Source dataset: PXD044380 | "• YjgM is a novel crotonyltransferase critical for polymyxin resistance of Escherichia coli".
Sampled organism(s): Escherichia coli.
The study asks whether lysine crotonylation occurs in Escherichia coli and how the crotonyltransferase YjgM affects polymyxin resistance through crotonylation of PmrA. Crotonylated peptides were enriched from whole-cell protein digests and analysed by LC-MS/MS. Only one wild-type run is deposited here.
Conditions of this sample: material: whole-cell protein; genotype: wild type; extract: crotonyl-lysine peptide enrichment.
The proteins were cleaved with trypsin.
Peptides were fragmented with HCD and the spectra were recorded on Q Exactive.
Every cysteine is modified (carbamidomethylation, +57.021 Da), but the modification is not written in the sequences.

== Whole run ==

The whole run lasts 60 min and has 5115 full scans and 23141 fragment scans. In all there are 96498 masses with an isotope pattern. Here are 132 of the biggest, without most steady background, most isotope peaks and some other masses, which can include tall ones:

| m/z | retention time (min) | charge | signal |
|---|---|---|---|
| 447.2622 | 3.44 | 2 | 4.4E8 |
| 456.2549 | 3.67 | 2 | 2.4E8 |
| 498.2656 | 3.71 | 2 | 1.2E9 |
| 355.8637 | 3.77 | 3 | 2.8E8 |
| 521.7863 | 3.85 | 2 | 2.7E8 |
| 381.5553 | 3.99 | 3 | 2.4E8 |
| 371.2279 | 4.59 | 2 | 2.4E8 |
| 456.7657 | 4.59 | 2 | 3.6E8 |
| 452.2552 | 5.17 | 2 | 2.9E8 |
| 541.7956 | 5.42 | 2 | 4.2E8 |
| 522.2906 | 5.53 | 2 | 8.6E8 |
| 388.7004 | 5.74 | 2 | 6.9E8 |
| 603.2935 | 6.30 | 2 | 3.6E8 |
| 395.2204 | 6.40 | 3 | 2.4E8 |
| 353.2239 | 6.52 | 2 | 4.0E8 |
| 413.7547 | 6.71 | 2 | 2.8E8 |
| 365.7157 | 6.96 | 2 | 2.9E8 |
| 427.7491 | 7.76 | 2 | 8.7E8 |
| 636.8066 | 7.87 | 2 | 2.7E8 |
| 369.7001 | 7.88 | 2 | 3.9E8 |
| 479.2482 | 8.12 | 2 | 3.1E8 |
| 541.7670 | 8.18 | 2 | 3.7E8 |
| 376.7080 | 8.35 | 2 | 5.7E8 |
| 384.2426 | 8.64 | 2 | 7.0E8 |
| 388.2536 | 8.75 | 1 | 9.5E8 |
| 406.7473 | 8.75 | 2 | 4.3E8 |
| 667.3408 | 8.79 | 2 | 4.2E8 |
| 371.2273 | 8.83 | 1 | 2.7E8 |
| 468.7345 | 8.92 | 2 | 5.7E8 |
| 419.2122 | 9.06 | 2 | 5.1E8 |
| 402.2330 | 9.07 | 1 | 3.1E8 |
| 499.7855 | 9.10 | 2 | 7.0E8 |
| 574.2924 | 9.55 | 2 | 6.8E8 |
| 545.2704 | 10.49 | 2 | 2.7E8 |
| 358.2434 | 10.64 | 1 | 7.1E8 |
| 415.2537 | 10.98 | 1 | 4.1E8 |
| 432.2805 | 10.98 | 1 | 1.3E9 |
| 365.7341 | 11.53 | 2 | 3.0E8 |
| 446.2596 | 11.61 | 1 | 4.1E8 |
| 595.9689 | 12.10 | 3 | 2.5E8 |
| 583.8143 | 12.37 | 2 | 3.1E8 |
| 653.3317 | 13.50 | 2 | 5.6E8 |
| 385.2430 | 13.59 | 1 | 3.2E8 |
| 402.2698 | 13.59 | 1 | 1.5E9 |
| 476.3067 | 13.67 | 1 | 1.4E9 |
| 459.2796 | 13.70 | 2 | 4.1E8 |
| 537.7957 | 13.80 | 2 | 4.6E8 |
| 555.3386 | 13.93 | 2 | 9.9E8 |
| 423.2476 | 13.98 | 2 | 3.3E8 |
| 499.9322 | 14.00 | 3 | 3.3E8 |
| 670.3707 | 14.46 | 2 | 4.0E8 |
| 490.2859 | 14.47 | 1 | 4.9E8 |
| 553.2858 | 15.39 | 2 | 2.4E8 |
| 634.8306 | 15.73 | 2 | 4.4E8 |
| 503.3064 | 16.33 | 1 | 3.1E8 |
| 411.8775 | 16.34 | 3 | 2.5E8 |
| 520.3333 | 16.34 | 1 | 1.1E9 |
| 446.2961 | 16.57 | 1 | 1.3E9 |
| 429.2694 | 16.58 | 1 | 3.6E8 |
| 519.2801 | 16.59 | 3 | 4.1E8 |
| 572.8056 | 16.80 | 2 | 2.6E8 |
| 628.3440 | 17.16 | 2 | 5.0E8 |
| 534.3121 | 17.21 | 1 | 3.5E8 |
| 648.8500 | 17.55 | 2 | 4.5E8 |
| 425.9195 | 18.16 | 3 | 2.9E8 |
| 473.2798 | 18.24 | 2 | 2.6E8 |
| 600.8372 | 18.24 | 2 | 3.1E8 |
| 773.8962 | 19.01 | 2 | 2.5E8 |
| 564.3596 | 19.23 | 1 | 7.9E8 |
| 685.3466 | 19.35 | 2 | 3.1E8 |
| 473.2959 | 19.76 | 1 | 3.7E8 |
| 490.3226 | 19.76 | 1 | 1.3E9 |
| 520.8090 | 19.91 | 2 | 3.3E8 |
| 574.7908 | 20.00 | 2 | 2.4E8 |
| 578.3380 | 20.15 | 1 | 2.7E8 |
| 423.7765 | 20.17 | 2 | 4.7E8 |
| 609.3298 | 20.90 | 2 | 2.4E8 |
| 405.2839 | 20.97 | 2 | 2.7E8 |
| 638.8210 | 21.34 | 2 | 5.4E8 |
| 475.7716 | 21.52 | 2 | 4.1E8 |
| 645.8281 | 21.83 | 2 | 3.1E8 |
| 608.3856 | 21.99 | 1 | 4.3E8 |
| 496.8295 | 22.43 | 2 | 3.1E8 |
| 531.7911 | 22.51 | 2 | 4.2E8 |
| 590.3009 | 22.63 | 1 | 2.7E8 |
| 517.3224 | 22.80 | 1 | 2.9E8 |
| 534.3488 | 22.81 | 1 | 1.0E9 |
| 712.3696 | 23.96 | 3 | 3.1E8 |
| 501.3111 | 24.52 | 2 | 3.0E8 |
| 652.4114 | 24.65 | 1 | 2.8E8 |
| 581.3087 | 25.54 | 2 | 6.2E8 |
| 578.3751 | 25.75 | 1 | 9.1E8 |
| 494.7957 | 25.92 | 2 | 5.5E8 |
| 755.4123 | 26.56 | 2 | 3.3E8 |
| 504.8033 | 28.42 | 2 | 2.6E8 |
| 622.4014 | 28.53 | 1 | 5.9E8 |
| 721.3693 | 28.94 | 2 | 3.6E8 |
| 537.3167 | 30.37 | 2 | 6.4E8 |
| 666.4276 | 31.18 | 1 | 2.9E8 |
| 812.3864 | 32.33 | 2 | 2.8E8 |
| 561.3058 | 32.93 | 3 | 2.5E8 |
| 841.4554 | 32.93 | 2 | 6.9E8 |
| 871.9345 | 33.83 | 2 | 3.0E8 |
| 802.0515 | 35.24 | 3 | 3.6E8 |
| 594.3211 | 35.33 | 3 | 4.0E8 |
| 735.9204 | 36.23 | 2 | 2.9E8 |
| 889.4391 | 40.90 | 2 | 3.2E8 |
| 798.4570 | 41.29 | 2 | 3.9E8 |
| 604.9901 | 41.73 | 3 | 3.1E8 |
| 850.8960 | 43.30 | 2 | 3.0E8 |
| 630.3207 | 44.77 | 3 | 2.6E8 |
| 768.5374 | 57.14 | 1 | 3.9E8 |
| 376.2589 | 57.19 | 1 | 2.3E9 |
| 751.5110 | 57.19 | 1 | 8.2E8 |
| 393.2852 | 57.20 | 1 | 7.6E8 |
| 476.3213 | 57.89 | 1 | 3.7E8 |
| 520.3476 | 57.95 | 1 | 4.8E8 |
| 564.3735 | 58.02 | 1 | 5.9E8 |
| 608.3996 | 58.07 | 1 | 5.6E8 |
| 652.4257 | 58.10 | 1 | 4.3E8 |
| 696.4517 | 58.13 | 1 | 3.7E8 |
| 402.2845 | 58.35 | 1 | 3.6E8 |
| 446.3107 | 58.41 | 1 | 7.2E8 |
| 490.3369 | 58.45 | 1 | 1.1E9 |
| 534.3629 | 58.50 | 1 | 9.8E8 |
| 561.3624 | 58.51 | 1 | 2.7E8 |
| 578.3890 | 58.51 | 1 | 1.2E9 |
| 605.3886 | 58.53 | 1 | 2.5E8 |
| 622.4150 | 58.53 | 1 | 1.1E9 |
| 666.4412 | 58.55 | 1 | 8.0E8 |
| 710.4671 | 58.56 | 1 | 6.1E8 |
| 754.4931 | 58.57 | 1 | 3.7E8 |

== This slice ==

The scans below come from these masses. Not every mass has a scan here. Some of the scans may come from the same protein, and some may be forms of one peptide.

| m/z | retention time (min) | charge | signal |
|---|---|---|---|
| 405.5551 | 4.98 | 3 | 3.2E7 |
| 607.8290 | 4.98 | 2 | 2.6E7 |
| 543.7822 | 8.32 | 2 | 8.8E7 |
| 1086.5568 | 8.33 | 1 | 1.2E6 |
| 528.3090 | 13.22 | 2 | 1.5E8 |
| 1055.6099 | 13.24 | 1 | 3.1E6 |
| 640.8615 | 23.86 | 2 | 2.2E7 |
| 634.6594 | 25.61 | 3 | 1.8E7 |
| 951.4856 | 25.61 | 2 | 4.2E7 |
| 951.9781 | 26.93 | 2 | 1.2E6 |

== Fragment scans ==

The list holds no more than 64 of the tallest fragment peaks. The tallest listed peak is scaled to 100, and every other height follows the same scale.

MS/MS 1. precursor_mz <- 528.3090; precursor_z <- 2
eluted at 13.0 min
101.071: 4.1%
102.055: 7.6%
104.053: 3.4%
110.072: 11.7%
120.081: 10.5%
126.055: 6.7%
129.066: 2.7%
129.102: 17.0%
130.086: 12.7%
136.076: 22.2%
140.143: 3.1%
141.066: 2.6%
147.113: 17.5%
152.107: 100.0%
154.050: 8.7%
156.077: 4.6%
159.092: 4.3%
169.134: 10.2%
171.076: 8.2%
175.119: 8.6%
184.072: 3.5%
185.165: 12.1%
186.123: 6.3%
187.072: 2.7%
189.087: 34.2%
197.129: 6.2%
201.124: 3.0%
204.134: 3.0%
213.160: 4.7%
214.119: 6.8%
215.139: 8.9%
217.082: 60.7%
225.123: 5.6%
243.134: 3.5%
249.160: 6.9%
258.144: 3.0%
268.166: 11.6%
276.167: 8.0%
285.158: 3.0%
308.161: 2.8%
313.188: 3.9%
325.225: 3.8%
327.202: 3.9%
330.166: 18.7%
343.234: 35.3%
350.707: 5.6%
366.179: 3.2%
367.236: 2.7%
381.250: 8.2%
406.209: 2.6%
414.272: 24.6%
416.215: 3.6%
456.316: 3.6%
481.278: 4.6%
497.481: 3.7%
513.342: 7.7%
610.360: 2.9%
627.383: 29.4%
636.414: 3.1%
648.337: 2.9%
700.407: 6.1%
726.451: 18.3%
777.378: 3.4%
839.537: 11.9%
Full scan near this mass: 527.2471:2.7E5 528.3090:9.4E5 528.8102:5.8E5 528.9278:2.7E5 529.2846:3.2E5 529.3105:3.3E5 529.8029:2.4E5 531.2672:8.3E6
Peptide matches:
* SELVNVAK(cr)K - 99%
Assigned peaks:
101.071: 4.1% unassigned
102.055: 7.6% immonium E
104.053: 3.4% unassigned
110.072: 11.7% unassigned
120.081: 10.5% unassigned
126.055: 6.7% unassigned
129.066: 2.7% unassigned
129.102: 17.0% y1-H2O
130.086: 12.7% y1-NH3
136.076: 22.2% unassigned
140.143: 3.1% unassigned
141.066: 2.6% unassigned
147.113: 17.5% y1
152.107: 100.0% unassigned
154.050: 8.7% unassigned
156.077: 4.6% unassigned
159.092: 4.3% unassigned
169.134: 10.2% unassigned
171.076: 8.2% unassigned
175.119: 8.6% unassigned
184.072: 3.5% unassigned
185.165: 12.1% internal-LV-CO
186.123: 6.3% internal-VN-CO
187.072: 2.7% unassigned
189.087: 34.2% a2
197.129: 6.2% unassigned
201.124: 3.0% unassigned
204.134: 3.0% unassigned
213.160: 4.7% internal-LV
214.119: 6.8% internal-VN
215.139: 8.9% internal-EL-CO
217.082: 60.7% b2
225.123: 5.6% internal-EL-H2O
243.134: 3.5% internal-EL
249.160: 6.9% unassigned
258.144: 3.0% unassigned
268.166: 11.6% internal-AK(cr)
276.167: 8.0% unassigned
285.158: 3.0% internal-NVA
308.161: 2.8% unassigned
313.188: 3.9% internal-VNV
325.225: 3.8% y2-H2O
327.202: 3.9% internal-LVN
330.166: 18.7% b3
343.234: 35.3% y2
350.707: 5.6% unassigned
366.179: 3.2% unassigned
367.236: 2.7% internal-VAK(cr)
381.250: 8.2% unassigned
406.209: 2.6% unassigned
414.272: 24.6% y3
416.215: 3.6% unassigned
456.316: 3.6% unassigned
481.278: 4.6% internal-NVAK(cr)
497.481: 3.7% unassigned
513.342: 7.7% y4
610.360: 2.9% y5-NH3
627.383: 29.4% y5
636.414: 3.1% unassigned
648.337: 2.9% unassigned
700.407: 6.1% unassigned
726.451: 18.3% y6
777.378: 3.4% unassigned
839.537: 11.9% y7

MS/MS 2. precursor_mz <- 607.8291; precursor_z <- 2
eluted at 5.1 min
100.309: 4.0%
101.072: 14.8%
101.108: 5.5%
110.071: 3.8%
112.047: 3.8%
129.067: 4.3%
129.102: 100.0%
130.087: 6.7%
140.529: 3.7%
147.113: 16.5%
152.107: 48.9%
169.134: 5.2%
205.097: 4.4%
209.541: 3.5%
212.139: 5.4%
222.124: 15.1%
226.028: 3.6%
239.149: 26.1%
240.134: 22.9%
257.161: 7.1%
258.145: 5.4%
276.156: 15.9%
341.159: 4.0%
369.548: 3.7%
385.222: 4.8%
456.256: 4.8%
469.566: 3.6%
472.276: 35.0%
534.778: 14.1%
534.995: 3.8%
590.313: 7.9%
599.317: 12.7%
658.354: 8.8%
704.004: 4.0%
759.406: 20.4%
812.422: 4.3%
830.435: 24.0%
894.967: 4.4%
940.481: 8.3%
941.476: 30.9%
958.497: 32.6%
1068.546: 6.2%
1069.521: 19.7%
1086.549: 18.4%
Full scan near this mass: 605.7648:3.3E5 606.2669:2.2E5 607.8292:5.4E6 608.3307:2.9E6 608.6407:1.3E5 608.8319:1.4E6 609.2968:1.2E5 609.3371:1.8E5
Peptide matches:
* KQQATWK(cr)EK - 99%
Assigned peaks:
100.309: 4.0% unassigned
101.072: 14.8% immonium Q
101.108: 5.5% a1
110.071: 3.8% unassigned
112.047: 3.8% unassigned
129.067: 4.3% unassigned
129.102: 100.0% y1-H2O
130.087: 6.7% y1-NH3
140.529: 3.7% unassigned
147.113: 16.5% y1
152.107: 48.9% unassigned
169.134: 5.2% unassigned
205.097: 4.4% unassigned
209.541: 3.5% unassigned
212.139: 5.4% unassigned
222.124: 15.1% unassigned
226.028: 3.6% unassigned
239.149: 26.1% b2-H2O
240.134: 22.9% b2-NH3
257.161: 7.1% b2
258.145: 5.4% y2-H2O
276.156: 15.9% y2
341.159: 4.0% unassigned
369.548: 3.7% unassigned
385.222: 4.8% b3
456.256: 4.8% b4
469.566: 3.6% unassigned
472.276: 35.0% y3
534.778: 14.1% b8++
534.995: 3.8% unassigned
590.313: 7.9% unassigned
599.317: 12.7% precursor-NH3++
658.354: 8.8% y4
704.004: 4.0% unassigned
759.406: 20.4% y5
812.422: 4.3% y6-H2O
830.435: 24.0% y6
894.967: 4.4% unassigned
940.481: 8.3% y7-H2O
941.476: 30.9% y7-NH3
958.497: 32.6% y7
1068.546: 6.2% b8
1069.521: 19.7% y8-NH3
1086.549: 18.4% y8

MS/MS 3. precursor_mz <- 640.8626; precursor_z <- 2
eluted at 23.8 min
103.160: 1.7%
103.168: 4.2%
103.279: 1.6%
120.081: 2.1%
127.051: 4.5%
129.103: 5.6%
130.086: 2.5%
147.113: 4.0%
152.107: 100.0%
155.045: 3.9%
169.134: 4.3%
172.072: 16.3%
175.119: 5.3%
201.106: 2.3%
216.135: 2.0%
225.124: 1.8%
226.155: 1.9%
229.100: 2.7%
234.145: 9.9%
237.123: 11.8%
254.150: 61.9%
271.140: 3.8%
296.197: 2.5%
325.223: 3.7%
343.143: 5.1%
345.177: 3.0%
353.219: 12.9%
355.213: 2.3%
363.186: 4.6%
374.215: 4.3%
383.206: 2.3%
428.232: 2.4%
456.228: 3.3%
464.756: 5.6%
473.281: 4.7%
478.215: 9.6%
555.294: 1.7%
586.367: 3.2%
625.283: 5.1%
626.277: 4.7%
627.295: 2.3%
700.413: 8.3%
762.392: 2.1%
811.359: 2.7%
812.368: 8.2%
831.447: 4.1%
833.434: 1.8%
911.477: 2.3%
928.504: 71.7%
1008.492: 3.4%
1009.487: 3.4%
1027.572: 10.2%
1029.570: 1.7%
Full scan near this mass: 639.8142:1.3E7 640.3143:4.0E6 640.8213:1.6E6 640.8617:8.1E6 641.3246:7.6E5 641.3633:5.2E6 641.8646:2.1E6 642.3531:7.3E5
Peptide matches:
* GK(cr)VPMNIVAQR - 99%
Assigned peaks:
103.160: 1.7% unassigned
103.168: 4.2% unassigned
103.279: 1.6% unassigned
120.081: 2.1% unassigned
127.051: 4.5% unassigned
129.103: 5.6% unassigned
130.086: 2.5% unassigned
147.113: 4.0% unassigned
152.107: 100.0% unassigned
155.045: 3.9% unassigned
169.134: 4.3% unassigned
172.072: 16.3% unassigned
175.119: 5.3% y1
201.106: 2.3% internal-PM-CO
216.135: 2.0% unassigned
225.124: 1.8% unassigned
226.155: 1.9% a2
229.100: 2.7% internal-PM
234.145: 9.9% unassigned
237.123: 11.8% b2-NH3
254.150: 61.9% b2
271.140: 3.8% unassigned
296.197: 2.5% internal-K(cr)V
325.223: 3.7% a3
343.143: 5.1% internal-PMN
345.177: 3.0% unassigned
353.219: 12.9% b3
355.213: 2.3% unassigned
363.186: 4.6% unassigned
374.215: 4.3% y3
383.206: 2.3% unassigned
428.232: 2.4% unassigned
456.228: 3.3% internal-PMNI
464.756: 5.6% y8++
473.281: 4.7% y4
478.215: 9.6% unassigned
555.294: 1.7% internal-PMNIV
586.367: 3.2% y5
625.283: 5.1% unassigned
626.277: 4.7% unassigned
627.295: 2.3% unassigned
700.413: 8.3% y6
762.392: 2.1% unassigned
811.359: 2.7% unassigned
812.368: 8.2% unassigned
831.447: 4.1% y7
833.434: 1.8% unassigned
911.477: 2.3% y8-NH3
928.504: 71.7% y8
1008.492: 3.4% unassigned
1009.487: 3.4% unassigned
1027.572: 10.2% y9
1029.570: 1.7% unassigned

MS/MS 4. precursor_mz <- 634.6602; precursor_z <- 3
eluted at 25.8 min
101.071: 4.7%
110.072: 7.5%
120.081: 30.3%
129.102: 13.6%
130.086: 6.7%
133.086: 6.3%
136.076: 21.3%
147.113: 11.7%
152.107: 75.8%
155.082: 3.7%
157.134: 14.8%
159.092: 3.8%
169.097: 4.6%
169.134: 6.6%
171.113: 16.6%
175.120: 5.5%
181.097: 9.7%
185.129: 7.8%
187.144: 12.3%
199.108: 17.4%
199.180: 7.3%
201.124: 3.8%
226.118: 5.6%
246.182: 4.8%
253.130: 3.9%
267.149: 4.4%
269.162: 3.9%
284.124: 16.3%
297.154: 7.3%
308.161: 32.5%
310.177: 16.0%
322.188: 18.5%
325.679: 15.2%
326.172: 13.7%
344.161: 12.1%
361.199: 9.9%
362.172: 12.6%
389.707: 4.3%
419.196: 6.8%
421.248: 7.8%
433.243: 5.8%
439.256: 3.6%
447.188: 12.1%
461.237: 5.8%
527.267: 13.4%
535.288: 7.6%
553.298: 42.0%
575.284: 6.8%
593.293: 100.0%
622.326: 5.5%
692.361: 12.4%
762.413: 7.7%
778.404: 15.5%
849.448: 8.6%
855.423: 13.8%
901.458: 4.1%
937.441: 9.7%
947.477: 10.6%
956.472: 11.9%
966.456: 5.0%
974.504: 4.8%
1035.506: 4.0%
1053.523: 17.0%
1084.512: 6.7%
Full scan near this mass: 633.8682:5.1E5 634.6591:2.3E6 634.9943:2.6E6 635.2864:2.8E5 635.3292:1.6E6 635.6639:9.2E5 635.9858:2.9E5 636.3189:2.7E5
Peptide matches:
* EK(cr)INPAGAPTYVPGEYK - 99%
Assigned peaks:
101.071: 4.7% unassigned
110.072: 7.5% unassigned
120.081: 30.3% unassigned
129.102: 13.6% y1-H2O
130.086: 6.7% y1-NH3
133.086: 6.3% unassigned
136.076: 21.3% immonium Y
147.113: 11.7% y1
152.107: 75.8% unassigned
155.082: 3.7% internal-PG
157.134: 14.8% unassigned
159.092: 3.8% unassigned
169.097: 4.6% internal-PA
169.134: 6.6% unassigned
171.113: 16.6% internal-PT-CO
175.120: 5.5% unassigned
181.097: 9.7% internal-PT-H2O
185.129: 7.8% unassigned
187.144: 12.3% unassigned
199.108: 17.4% internal-PT
199.180: 7.3% unassigned
201.124: 3.8% unassigned
226.118: 5.6% internal-PAG
246.182: 4.8% unassigned
253.130: 3.9% unassigned
267.149: 4.4% unassigned
269.162: 3.9% unassigned
284.124: 16.3% internal-PGE
297.154: 7.3% y5++
308.161: 32.5% b2-H2O
310.177: 16.0% y2
322.188: 18.5% unassigned
325.679: 15.2% b5++
326.172: 13.7% b2
344.161: 12.1% internal-PTY-H2O
361.199: 9.9% b6++
362.172: 12.6% internal-PTY
389.707: 4.3% b7++
419.196: 6.8% unassigned
421.248: 7.8% b3-H2O
433.243: 5.8% unassigned
439.256: 3.6% b3
447.188: 12.1% internal-PGEY
461.237: 5.8% internal-PTYV
527.267: 13.4% y9++
535.288: 7.6% b4-H2O
553.298: 42.0% b4
575.284: 6.8% y5-H2O
593.293: 100.0% y5
622.326: 5.5% unassigned
692.361: 12.4% y6
762.413: 7.7% unassigned
778.404: 15.5% b7
849.448: 8.6% b8
855.423: 13.8% y7
901.458: 4.1% unassigned
937.441: 9.7% unassigned
947.477: 10.6% unassigned
956.472: 11.9% y8
966.456: 5.0% unassigned
974.504: 4.8% unassigned
1035.506: 4.0% y9-H2O
1053.523: 17.0% y9
1084.512: 6.7% unassigned

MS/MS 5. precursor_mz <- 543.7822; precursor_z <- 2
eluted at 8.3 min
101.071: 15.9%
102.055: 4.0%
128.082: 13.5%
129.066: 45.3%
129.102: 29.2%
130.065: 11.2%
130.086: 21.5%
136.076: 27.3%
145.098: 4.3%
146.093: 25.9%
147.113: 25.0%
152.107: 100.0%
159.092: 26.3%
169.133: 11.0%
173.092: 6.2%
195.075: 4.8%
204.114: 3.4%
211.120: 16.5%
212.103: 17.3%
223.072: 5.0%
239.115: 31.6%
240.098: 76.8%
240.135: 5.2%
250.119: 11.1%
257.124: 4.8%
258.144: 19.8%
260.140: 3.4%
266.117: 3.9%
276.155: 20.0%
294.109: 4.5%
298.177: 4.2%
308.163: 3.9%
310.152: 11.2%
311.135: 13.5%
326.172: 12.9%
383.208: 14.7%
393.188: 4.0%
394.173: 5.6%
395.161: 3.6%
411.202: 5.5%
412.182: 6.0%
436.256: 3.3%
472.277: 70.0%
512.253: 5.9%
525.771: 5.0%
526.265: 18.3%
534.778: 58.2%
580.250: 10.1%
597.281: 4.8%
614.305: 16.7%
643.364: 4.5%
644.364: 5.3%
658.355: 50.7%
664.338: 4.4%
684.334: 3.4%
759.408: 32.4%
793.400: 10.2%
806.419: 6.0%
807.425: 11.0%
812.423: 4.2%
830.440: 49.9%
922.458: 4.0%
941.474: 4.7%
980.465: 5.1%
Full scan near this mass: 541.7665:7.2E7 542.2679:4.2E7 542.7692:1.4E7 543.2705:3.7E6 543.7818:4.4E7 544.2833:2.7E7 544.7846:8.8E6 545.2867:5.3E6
Against scan 2, this peptide measures about 128.09 Da lighter. Recurring here: scan 2's y1, y2, y3, y4, y5 and y6. Shifted by that mass: that scan's b3 to 257.12 (b2 here).
Peptide matches:
* QQATWK(cr)EK - 99%
Assigned peaks:
101.071: 15.9% a1
102.055: 4.0% immonium E
128.082: 13.5% unassigned
129.066: 45.3% unassigned
129.102: 29.2% y1-H2O
130.065: 11.2% unassigned
130.086: 21.5% y1-NH3
136.076: 27.3% unassigned
145.098: 4.3% internal-AT-CO
146.093: 25.9% unassigned
147.113: 25.0% y1
152.107: 100.0% unassigned
159.092: 26.3% immonium W
169.133: 11.0% unassigned
173.092: 6.2% internal-AT
195.075: 4.8% unassigned
204.114: 3.4% unassigned
211.120: 16.5% unassigned
212.103: 17.3% unassigned
223.072: 5.0% unassigned
239.115: 31.6% b2-H2O
240.098: 76.8% b2-NH3
240.135: 5.2% unassigned
250.119: 11.1% unassigned
257.124: 4.8% b2
258.144: 19.8% y2-H2O
260.140: 3.4% unassigned
266.117: 3.9% unassigned
276.155: 20.0% y2
294.109: 4.5% unassigned
298.177: 4.2% internal-K(cr)E-CO
308.163: 3.9% internal-K(cr)E-H2O
310.152: 11.2% b3-H2O
311.135: 13.5% b3-NH3
326.172: 12.9% internal-K(cr)E
383.208: 14.7% internal-WK(cr)
393.188: 4.0% unassigned
394.173: 5.6% unassigned
395.161: 3.6% unassigned
411.202: 5.5% b4-H2O
412.182: 6.0% b4-NH3
436.256: 3.3% unassigned
472.277: 70.0% y3
512.253: 5.9% internal-WK(cr)E
525.771: 5.0% unassigned
526.265: 18.3% unassigned
534.778: 58.2% precursor-H2O++
580.250: 10.1% unassigned
597.281: 4.8% b5-H2O
614.305: 16.7% unassigned
643.364: 4.5% unassigned
644.364: 5.3% unassigned
658.355: 50.7% y4
664.338: 4.4% unassigned
684.334: 3.4% unassigned
759.408: 32.4% y5
793.400: 10.2% b6-H2O
806.419: 6.0% unassigned
807.425: 11.0% unassigned
812.423: 4.2% y6-H2O
830.440: 49.9% y6
922.458: 4.0% unassigned
941.474: 4.7% y7-NH3
980.465: 5.1% unassigned

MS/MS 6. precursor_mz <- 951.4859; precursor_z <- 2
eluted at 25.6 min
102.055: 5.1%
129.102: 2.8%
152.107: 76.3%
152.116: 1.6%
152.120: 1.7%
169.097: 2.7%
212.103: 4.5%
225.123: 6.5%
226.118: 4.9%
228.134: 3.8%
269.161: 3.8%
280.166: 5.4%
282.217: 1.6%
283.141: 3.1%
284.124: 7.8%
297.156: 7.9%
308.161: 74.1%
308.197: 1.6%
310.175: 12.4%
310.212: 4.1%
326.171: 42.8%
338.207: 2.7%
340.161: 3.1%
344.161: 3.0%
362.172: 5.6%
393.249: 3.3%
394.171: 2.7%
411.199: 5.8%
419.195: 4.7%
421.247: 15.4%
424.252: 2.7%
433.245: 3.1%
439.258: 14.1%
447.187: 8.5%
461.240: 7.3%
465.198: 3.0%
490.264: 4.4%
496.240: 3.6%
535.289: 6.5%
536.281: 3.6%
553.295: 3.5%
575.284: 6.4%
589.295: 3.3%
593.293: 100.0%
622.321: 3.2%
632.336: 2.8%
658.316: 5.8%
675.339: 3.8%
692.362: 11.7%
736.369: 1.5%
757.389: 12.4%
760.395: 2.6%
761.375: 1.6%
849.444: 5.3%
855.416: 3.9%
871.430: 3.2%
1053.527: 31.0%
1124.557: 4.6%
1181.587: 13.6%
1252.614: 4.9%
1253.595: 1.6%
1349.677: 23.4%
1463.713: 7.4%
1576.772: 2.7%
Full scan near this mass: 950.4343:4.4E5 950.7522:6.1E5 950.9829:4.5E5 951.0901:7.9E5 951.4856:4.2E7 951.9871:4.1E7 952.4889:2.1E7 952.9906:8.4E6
The same neutral mass as scan 4, at another charge and at about the same time. Shared peaks include scan 4's b3, b4, b8, y2, y5, y6, y7 and y9.
Peptide matches:
* EK(cr)INPAGAPTYVPGEYK - 99%
Assigned peaks:
102.055: 5.1% a1
129.102: 2.8% y1-H2O
152.107: 76.3% unassigned
152.116: 1.6% unassigned
152.120: 1.7% unassigned
169.097: 2.7% internal-PA
212.103: 4.5% internal-NP
225.123: 6.5% unassigned
226.118: 4.9% internal-PAG
228.134: 3.8% internal-IN
269.161: 3.8% unassigned
280.166: 5.4% unassigned
282.217: 1.6% internal-K(cr)I-CO
283.141: 3.1% internal-NPA
284.124: 7.8% internal-PGE
297.156: 7.9% internal-PAGA
308.161: 74.1% b2-H2O
308.197: 1.6% unassigned
310.175: 12.4% y2
310.212: 4.1% internal-K(cr)I
326.171: 42.8% b2
338.207: 2.7% unassigned
340.161: 3.1% internal-NPAG
344.161: 3.0% internal-PTY-H2O
362.172: 5.6% internal-PTY
393.249: 3.3% unassigned
394.171: 2.7% unassigned
411.199: 5.8% unassigned
419.195: 4.7% unassigned
421.247: 15.4% b3-H2O
424.252: 2.7% internal-K(cr)IN
433.245: 3.1% unassigned
439.258: 14.1% b3
447.187: 8.5% internal-PGEY
461.240: 7.3% internal-PTYV
465.198: 3.0% unassigned
490.264: 4.4% unassigned
496.240: 3.6% y4
535.289: 6.5% b4-H2O
536.281: 3.6% b4-NH3
553.295: 3.5% b4
575.284: 6.4% y5-H2O
589.295: 3.3% unassigned
593.293: 100.0% y5
622.321: 3.2% unassigned
632.336: 2.8% b5-H2O
658.316: 5.8% unassigned
675.339: 3.8% y13++
692.362: 11.7% y6
736.369: 1.5% unassigned
757.389: 12.4% unassigned
760.395: 2.6% b7-H2O
761.375: 1.6% b7-NH3
849.444: 5.3% b8
855.416: 3.9% y7
871.430: 3.2% unassigned
1053.527: 31.0% y9
1124.557: 4.6% y10
1181.587: 13.6% y11
1252.614: 4.9% y12
1253.595: 1.6% unassigned
1349.677: 23.4% y13
1463.713: 7.4% y14
1576.772: 2.7% y15

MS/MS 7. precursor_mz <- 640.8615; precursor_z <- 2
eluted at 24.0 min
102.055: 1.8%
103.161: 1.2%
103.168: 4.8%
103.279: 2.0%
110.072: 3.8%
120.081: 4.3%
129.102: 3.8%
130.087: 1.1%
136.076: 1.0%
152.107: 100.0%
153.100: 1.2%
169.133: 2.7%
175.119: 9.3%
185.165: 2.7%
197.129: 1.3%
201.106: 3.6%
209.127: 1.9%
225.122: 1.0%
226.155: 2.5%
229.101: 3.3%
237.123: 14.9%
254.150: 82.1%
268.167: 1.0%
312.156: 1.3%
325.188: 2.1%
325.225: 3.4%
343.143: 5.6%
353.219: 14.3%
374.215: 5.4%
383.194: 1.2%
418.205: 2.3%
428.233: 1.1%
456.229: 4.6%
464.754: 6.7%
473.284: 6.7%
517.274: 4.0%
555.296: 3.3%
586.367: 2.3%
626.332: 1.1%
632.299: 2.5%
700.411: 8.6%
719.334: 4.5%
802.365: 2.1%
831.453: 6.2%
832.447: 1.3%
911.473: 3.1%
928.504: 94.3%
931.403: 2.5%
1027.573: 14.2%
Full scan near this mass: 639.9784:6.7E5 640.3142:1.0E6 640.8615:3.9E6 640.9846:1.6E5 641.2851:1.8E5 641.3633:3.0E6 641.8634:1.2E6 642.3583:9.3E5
Same precursor as scan 3 and at about the same time. Shared peaks include scan 3's y3, y4, y5, y6, y7, y8, y8++ and y9.
Peptide matches:
* GK(cr)VPMNIVAQR - 99%
Assigned peaks:
102.055: 1.8% unassigned
103.161: 1.2% unassigned
103.168: 4.8% unassigned
103.279: 2.0% unassigned
110.072: 3.8% unassigned
120.081: 4.3% unassigned
129.102: 3.8% unassigned
130.087: 1.1% unassigned
136.076: 1.0% unassigned
152.107: 100.0% unassigned
153.100: 1.2% unassigned
169.133: 2.7% internal-VP-CO
175.119: 9.3% y1
185.165: 2.7% unassigned
197.129: 1.3% internal-VP
201.106: 3.6% internal-PM-CO
209.127: 1.9% unassigned
225.122: 1.0% unassigned
226.155: 2.5% a2
229.101: 3.3% internal-PM
237.123: 14.9% b2-NH3
254.150: 82.1% b2
268.167: 1.0% unassigned
312.156: 1.3% unassigned
325.188: 2.1% unassigned
325.225: 3.4% a3
343.143: 5.6% internal-PMN
353.219: 14.3% b3
374.215: 5.4% y3
383.194: 1.2% unassigned
418.205: 2.3% unassigned
428.233: 1.1% unassigned
456.229: 4.6% internal-PMNI
464.754: 6.7% y8++
473.284: 6.7% y4
517.274: 4.0% unassigned
555.296: 3.3% internal-PMNIV
586.367: 2.3% y5
626.332: 1.1% internal-PMNIVA
632.299: 2.5% unassigned
700.411: 8.6% y6
719.334: 4.5% unassigned
802.365: 2.1% unassigned
831.453: 6.2% y7
832.447: 1.3% unassigned
911.473: 3.1% y8-NH3
928.504: 94.3% y8
931.403: 2.5% unassigned
1027.573: 14.2% y9

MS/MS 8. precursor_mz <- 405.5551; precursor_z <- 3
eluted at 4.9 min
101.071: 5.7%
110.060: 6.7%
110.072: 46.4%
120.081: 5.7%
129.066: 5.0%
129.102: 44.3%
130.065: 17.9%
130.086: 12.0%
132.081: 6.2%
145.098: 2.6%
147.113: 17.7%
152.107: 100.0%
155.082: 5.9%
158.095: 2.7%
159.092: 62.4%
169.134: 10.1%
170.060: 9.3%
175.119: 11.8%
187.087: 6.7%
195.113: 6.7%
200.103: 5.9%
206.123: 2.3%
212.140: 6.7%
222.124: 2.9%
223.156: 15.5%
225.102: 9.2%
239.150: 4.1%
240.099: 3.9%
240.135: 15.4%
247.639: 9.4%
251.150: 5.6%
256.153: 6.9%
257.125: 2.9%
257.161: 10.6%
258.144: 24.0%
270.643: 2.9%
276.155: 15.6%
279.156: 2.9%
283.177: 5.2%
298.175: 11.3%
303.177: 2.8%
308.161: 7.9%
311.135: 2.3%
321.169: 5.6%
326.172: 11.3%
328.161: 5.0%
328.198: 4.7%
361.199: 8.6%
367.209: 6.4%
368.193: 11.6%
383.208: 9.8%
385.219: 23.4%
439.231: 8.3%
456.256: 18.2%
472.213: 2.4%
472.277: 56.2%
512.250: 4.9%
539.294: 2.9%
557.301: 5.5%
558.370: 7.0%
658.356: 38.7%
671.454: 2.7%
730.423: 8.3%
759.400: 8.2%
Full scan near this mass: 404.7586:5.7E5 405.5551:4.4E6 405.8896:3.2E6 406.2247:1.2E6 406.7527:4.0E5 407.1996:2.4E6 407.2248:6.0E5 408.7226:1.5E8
Same neutral mass as scan 2, at another charge and at about the same time. Recurring here: scan 2's b2, b3, b4, y1, y2, y3, y4 and y5.
Peptide matches:
* KQQATWK(cr)EK - 99%
Assigned peaks:
101.071: 5.7% immonium Q
110.060: 6.7% unassigned
110.072: 46.4% unassigned
120.081: 5.7% b2-H2O++
129.066: 5.0% unassigned
129.102: 44.3% y1-H2O
130.065: 17.9% unassigned
130.086: 12.0% y1-NH3
132.081: 6.2% unassigned
145.098: 2.6% unassigned
147.113: 17.7% y1
152.107: 100.0% unassigned
155.082: 5.9% unassigned
158.095: 2.7% unassigned
159.092: 62.4% immonium W
169.134: 10.1% unassigned
170.060: 9.3% unassigned
175.119: 11.8% unassigned
187.087: 6.7% unassigned
195.113: 6.7% unassigned
200.103: 5.9% internal-QA
206.123: 2.3% unassigned
212.140: 6.7% unassigned
222.124: 2.9% unassigned
223.156: 15.5% unassigned
225.102: 9.2% unassigned
239.150: 4.1% b2-H2O
240.099: 3.9% unassigned
240.135: 15.4% b2-NH3
247.639: 9.4% unassigned
251.150: 5.6% unassigned
256.153: 6.9% unassigned
257.125: 2.9% internal-QQ
257.161: 10.6% b2
258.144: 24.0% y2-H2O
270.643: 2.9% b5-NH3++
276.155: 15.6% y2
279.156: 2.9% b5++
283.177: 5.2% unassigned
298.175: 11.3% internal-K(cr)E-CO
303.177: 2.8% unassigned
308.161: 7.9% internal-K(cr)E-H2O
311.135: 2.3% unassigned
321.169: 5.6% y4-NH3++
326.172: 11.3% internal-K(cr)E
328.161: 5.0% internal-QQA
328.198: 4.7% unassigned
361.199: 8.6% unassigned
367.209: 6.4% b3-H2O
368.193: 11.6% b3-NH3
383.208: 9.8% internal-WK(cr)
385.219: 23.4% b3
439.231: 8.3% b4-NH3
456.256: 18.2% b4
472.213: 2.4% unassigned
472.277: 56.2% y3
512.250: 4.9% internal-WK(cr)E
539.294: 2.9% b5-H2O
557.301: 5.5% b5
558.370: 7.0% unassigned
658.356: 38.7% y4
671.454: 2.7% unassigned
730.423: 8.3% unassigned
759.400: 8.2% y5

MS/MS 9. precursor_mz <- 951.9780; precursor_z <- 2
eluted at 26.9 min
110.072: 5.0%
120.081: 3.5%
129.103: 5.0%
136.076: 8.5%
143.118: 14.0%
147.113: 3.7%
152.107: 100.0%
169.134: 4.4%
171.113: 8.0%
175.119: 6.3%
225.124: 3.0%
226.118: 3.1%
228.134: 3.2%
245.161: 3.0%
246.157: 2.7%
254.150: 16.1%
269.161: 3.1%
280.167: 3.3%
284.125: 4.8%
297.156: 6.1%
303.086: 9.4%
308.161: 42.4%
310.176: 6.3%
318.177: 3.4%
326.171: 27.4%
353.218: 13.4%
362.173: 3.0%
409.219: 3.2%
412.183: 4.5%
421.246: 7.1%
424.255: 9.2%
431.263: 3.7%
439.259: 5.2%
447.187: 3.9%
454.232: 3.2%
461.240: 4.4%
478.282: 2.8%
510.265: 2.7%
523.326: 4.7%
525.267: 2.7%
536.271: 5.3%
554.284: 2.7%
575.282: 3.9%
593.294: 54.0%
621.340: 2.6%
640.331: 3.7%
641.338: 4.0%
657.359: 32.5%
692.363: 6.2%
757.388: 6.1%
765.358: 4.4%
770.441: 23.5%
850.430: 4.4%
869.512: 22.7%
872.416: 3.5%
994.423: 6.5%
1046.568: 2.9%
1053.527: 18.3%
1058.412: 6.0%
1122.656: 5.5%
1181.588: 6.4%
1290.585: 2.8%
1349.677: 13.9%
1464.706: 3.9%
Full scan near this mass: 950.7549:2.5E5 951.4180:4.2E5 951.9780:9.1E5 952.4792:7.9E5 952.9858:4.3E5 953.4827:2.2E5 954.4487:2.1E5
Relative to scan 4, the neutral mass is about 0.98 Da heavier. The peaks in common include scan 4's b2, b3, y1, y2, y5, y6 and y9. Shifted by that mass: scan 4's b4 to 554.28, b8 to 850.43.
Peptide matches:
* EK(cr)IN(deam)PAGAPTYVPGEYK - 90%
Assigned peaks:
110.072: 5.0% unassigned
120.081: 3.5% unassigned
129.103: 5.0% y1-H2O
136.076: 8.5% immonium Y
143.118: 14.0% unassigned
147.113: 3.7% y1
152.107: 100.0% unassigned
169.134: 4.4% unassigned
171.113: 8.0% unassigned
175.119: 6.3% unassigned
225.124: 3.0% unassigned
226.118: 3.1% internal-PAG
228.134: 3.2% unassigned
245.161: 3.0% unassigned
246.157: 2.7% unassigned
254.150: 16.1% internal-VPG
269.161: 3.1% unassigned
280.167: 3.3% unassigned
284.125: 4.8% internal-N(deam)PA
297.156: 6.1% internal-PAGA
303.086: 9.4% unassigned
308.161: 42.4% b2-H2O
310.176: 6.3% y2
318.177: 3.4% unassigned
326.171: 27.4% b2
353.218: 13.4% unassigned
362.173: 3.0% internal-PTY
409.219: 3.2% unassigned
412.183: 4.5% unassigned
421.246: 7.1% b3-H2O
424.255: 9.2% unassigned
431.263: 3.7% unassigned
439.259: 5.2% b3
447.187: 3.9% internal-PGEY
454.232: 3.2% unassigned
461.240: 4.4% internal-PTYV
478.282: 2.8% unassigned
510.265: 2.7% unassigned
523.326: 4.7% unassigned
525.267: 2.7% unassigned
536.271: 5.3% b4-H2O
554.284: 2.7% b4
575.282: 3.9% y5-H2O
593.294: 54.0% y5
621.340: 2.6% unassigned
640.331: 3.7% unassigned
641.338: 4.0% unassigned
657.359: 32.5% unassigned
692.363: 6.2% y6
757.388: 6.1% unassigned
765.358: 4.4% unassigned
770.441: 23.5% unassigned
850.430: 4.4% b8
869.512: 22.7% unassigned
872.416: 3.5% unassigned
994.423: 6.5% unassigned
1046.568: 2.9% unassigned
1053.527: 18.3% y9
1058.412: 6.0% unassigned
1122.656: 5.5% unassigned
1181.588: 6.4% y11
1290.585: 2.8% unassigned
1349.677: 13.9% y13
1464.706: 3.9% y14

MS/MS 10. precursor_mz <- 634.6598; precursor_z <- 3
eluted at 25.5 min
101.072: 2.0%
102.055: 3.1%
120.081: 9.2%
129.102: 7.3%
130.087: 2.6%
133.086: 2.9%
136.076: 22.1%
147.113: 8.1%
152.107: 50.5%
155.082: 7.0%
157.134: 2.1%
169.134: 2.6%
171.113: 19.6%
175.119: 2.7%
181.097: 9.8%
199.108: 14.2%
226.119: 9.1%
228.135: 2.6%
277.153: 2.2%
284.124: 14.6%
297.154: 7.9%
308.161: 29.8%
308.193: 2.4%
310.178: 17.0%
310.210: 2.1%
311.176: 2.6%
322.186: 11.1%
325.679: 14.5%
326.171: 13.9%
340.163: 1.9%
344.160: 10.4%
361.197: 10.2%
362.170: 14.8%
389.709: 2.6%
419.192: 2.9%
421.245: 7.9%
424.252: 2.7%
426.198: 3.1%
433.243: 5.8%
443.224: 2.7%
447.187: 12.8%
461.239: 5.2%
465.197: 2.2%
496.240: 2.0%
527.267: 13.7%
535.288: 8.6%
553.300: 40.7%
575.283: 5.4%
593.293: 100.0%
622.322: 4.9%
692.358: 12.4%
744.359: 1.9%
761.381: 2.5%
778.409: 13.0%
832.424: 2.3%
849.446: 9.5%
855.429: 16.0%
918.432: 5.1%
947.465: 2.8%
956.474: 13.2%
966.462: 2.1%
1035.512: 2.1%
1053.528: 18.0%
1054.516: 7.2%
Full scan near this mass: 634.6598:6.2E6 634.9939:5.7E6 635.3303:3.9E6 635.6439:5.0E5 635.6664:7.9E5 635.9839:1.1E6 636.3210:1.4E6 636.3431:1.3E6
Same neutral mass as scan 6, at another charge and at about the same time. Recurring here: scan 6's b4, b8, y2, y4, y5, y6, y7 and y9.
Peptide matches:
* EK(cr)INPAGAPTYVPGEYK - 99%
Assigned peaks:
101.072: 2.0% unassigned
102.055: 3.1% a1
120.081: 9.2% unassigned
129.102: 7.3% y1-H2O
130.087: 2.6% y1-NH3
133.086: 2.9% unassigned
136.076: 22.1% immonium Y
147.113: 8.1% y1
152.107: 50.5% unassigned
155.082: 7.0% internal-PG
157.134: 2.1% unassigned
169.134: 2.6% unassigned
171.113: 19.6% internal-PT-CO
175.119: 2.7% unassigned
181.097: 9.8% internal-PT-H2O
199.108: 14.2% internal-PT
226.119: 9.1% internal-PAG
228.135: 2.6% internal-IN
277.153: 2.2% b4++
284.124: 14.6% internal-PGE
297.154: 7.9% y5++
308.161: 29.8% b2-H2O
308.193: 2.4% unassigned
310.178: 17.0% y2
310.210: 2.1% internal-K(cr)I
311.176: 2.6% unassigned
322.186: 11.1% unassigned
325.679: 14.5% b5++
326.171: 13.9% b2
340.163: 1.9% internal-NPAG
344.160: 10.4% internal-PTY-H2O
361.197: 10.2% b6++
362.170: 14.8% internal-PTY
389.709: 2.6% b7++
419.192: 2.9% unassigned
421.245: 7.9% b3-H2O
424.252: 2.7% unassigned
426.198: 3.1% unassigned
433.243: 5.8% unassigned
443.224: 2.7% unassigned
447.187: 12.8% internal-PGEY
461.239: 5.2% internal-PTYV
465.197: 2.2% unassigned
496.240: 2.0% y4
527.267: 13.7% y9++
535.288: 8.6% b4-H2O
553.300: 40.7% b4
575.283: 5.4% y5-H2O
593.293: 100.0% y5
622.322: 4.9% unassigned
692.358: 12.4% y6
744.359: 1.9% unassigned
761.381: 2.5% b7-NH3
778.409: 13.0% b7
832.424: 2.3% b8-NH3
849.446: 9.5% b8
855.429: 16.0% y7
918.432: 5.1% unassigned
947.465: 2.8% unassigned
956.474: 13.2% y8
966.462: 2.1% unassigned
1035.512: 2.1% y9-H2O
1053.528: 18.0% y9
1054.516: 7.2% unassigned

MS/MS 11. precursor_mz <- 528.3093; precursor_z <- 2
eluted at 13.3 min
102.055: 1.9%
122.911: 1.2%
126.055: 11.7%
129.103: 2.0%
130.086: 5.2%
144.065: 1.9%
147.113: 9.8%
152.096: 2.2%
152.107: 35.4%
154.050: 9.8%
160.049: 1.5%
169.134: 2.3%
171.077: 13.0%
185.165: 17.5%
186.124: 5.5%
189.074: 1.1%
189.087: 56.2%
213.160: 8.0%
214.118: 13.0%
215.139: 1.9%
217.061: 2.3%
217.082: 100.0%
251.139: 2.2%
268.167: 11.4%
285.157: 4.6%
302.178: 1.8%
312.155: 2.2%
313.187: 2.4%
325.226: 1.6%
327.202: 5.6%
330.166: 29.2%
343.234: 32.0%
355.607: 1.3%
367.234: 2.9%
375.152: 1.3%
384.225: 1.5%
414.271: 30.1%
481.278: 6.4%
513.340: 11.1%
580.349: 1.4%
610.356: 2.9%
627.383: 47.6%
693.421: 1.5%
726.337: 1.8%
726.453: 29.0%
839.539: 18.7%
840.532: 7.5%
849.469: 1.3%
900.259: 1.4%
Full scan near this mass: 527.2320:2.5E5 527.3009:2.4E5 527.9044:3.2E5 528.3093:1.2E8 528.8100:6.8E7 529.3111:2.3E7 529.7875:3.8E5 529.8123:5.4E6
Same precursor as scan 1 and at about the same time. Shared peaks include scan 1's b3, y1, y2, y3, y4, y5, y6 and y7.
Peptide matches:
* SELVNVAK(cr)K - 99%
Assigned peaks:
102.055: 1.9% immonium E
122.911: 1.2% unassigned
126.055: 11.7% unassigned
129.103: 2.0% y1-H2O
130.086: 5.2% y1-NH3
144.065: 1.9% unassigned
147.113: 9.8% y1
152.096: 2.2% unassigned
152.107: 35.4% unassigned
154.050: 9.8% unassigned
160.049: 1.5% unassigned
169.134: 2.3% unassigned
171.077: 13.0% unassigned
185.165: 17.5% internal-LV-CO
186.124: 5.5% internal-VN-CO
189.074: 1.1% unassigned
189.087: 56.2% a2
213.160: 8.0% internal-LV
214.118: 13.0% internal-VN
215.139: 1.9% unassigned
217.061: 2.3% unassigned
217.082: 100.0% b2
251.139: 2.2% unassigned
268.167: 11.4% internal-AK(cr)
285.157: 4.6% internal-NVA
302.178: 1.8% unassigned
312.155: 2.2% b3-H2O
313.187: 2.4% internal-VNV
325.226: 1.6% y2-H2O
327.202: 5.6% internal-LVN
330.166: 29.2% b3
343.234: 32.0% y2
355.607: 1.3% unassigned
367.234: 2.9% internal-VAK(cr)
375.152: 1.3% unassigned
384.225: 1.5% internal-VNVA
414.271: 30.1% y3
481.278: 6.4% internal-NVAK(cr)
513.340: 11.1% y4
580.349: 1.4% unassigned
610.356: 2.9% y5-NH3
627.383: 47.6% y5
693.421: 1.5% unassigned
726.337: 1.8% unassigned
726.453: 29.0% y6
839.539: 18.7% y7
840.532: 7.5% unassigned
849.469: 1.3% unassigned
900.259: 1.4% unassigned

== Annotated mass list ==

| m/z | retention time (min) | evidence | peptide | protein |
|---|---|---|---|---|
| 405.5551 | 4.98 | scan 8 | KQQATWK(cr)EK | tig |
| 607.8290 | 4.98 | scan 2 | KQQATWK(cr)EK | tig |
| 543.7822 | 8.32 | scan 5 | QQATWK(cr)EK | tig |
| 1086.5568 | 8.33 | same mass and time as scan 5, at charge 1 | QQATWK(cr)EK | tig |
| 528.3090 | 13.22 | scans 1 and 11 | SELVNVAK(cr)K | tig |
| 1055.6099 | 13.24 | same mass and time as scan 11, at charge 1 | SELVNVAK(cr)K | tig |
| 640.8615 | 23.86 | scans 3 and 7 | GK(cr)VPMNIVAQR | tig |
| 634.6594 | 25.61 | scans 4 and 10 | EK(cr)INPAGAPTYVPGEYK | tig |
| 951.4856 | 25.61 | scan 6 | EK(cr)INPAGAPTYVPGEYK | tig |
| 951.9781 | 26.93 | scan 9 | EK(cr)IN(deam)PAGAPTYVPGEYK | tig |

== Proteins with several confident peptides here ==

- Scans 1, 2, 3, 4, 5, 6, 7, 8, 9, 10 and 11: 5 peptides of Trigger factor (tig, P0A851). These scans cover residues 30-38, 47-57, 82-98 and 146-154 of its 432 residues.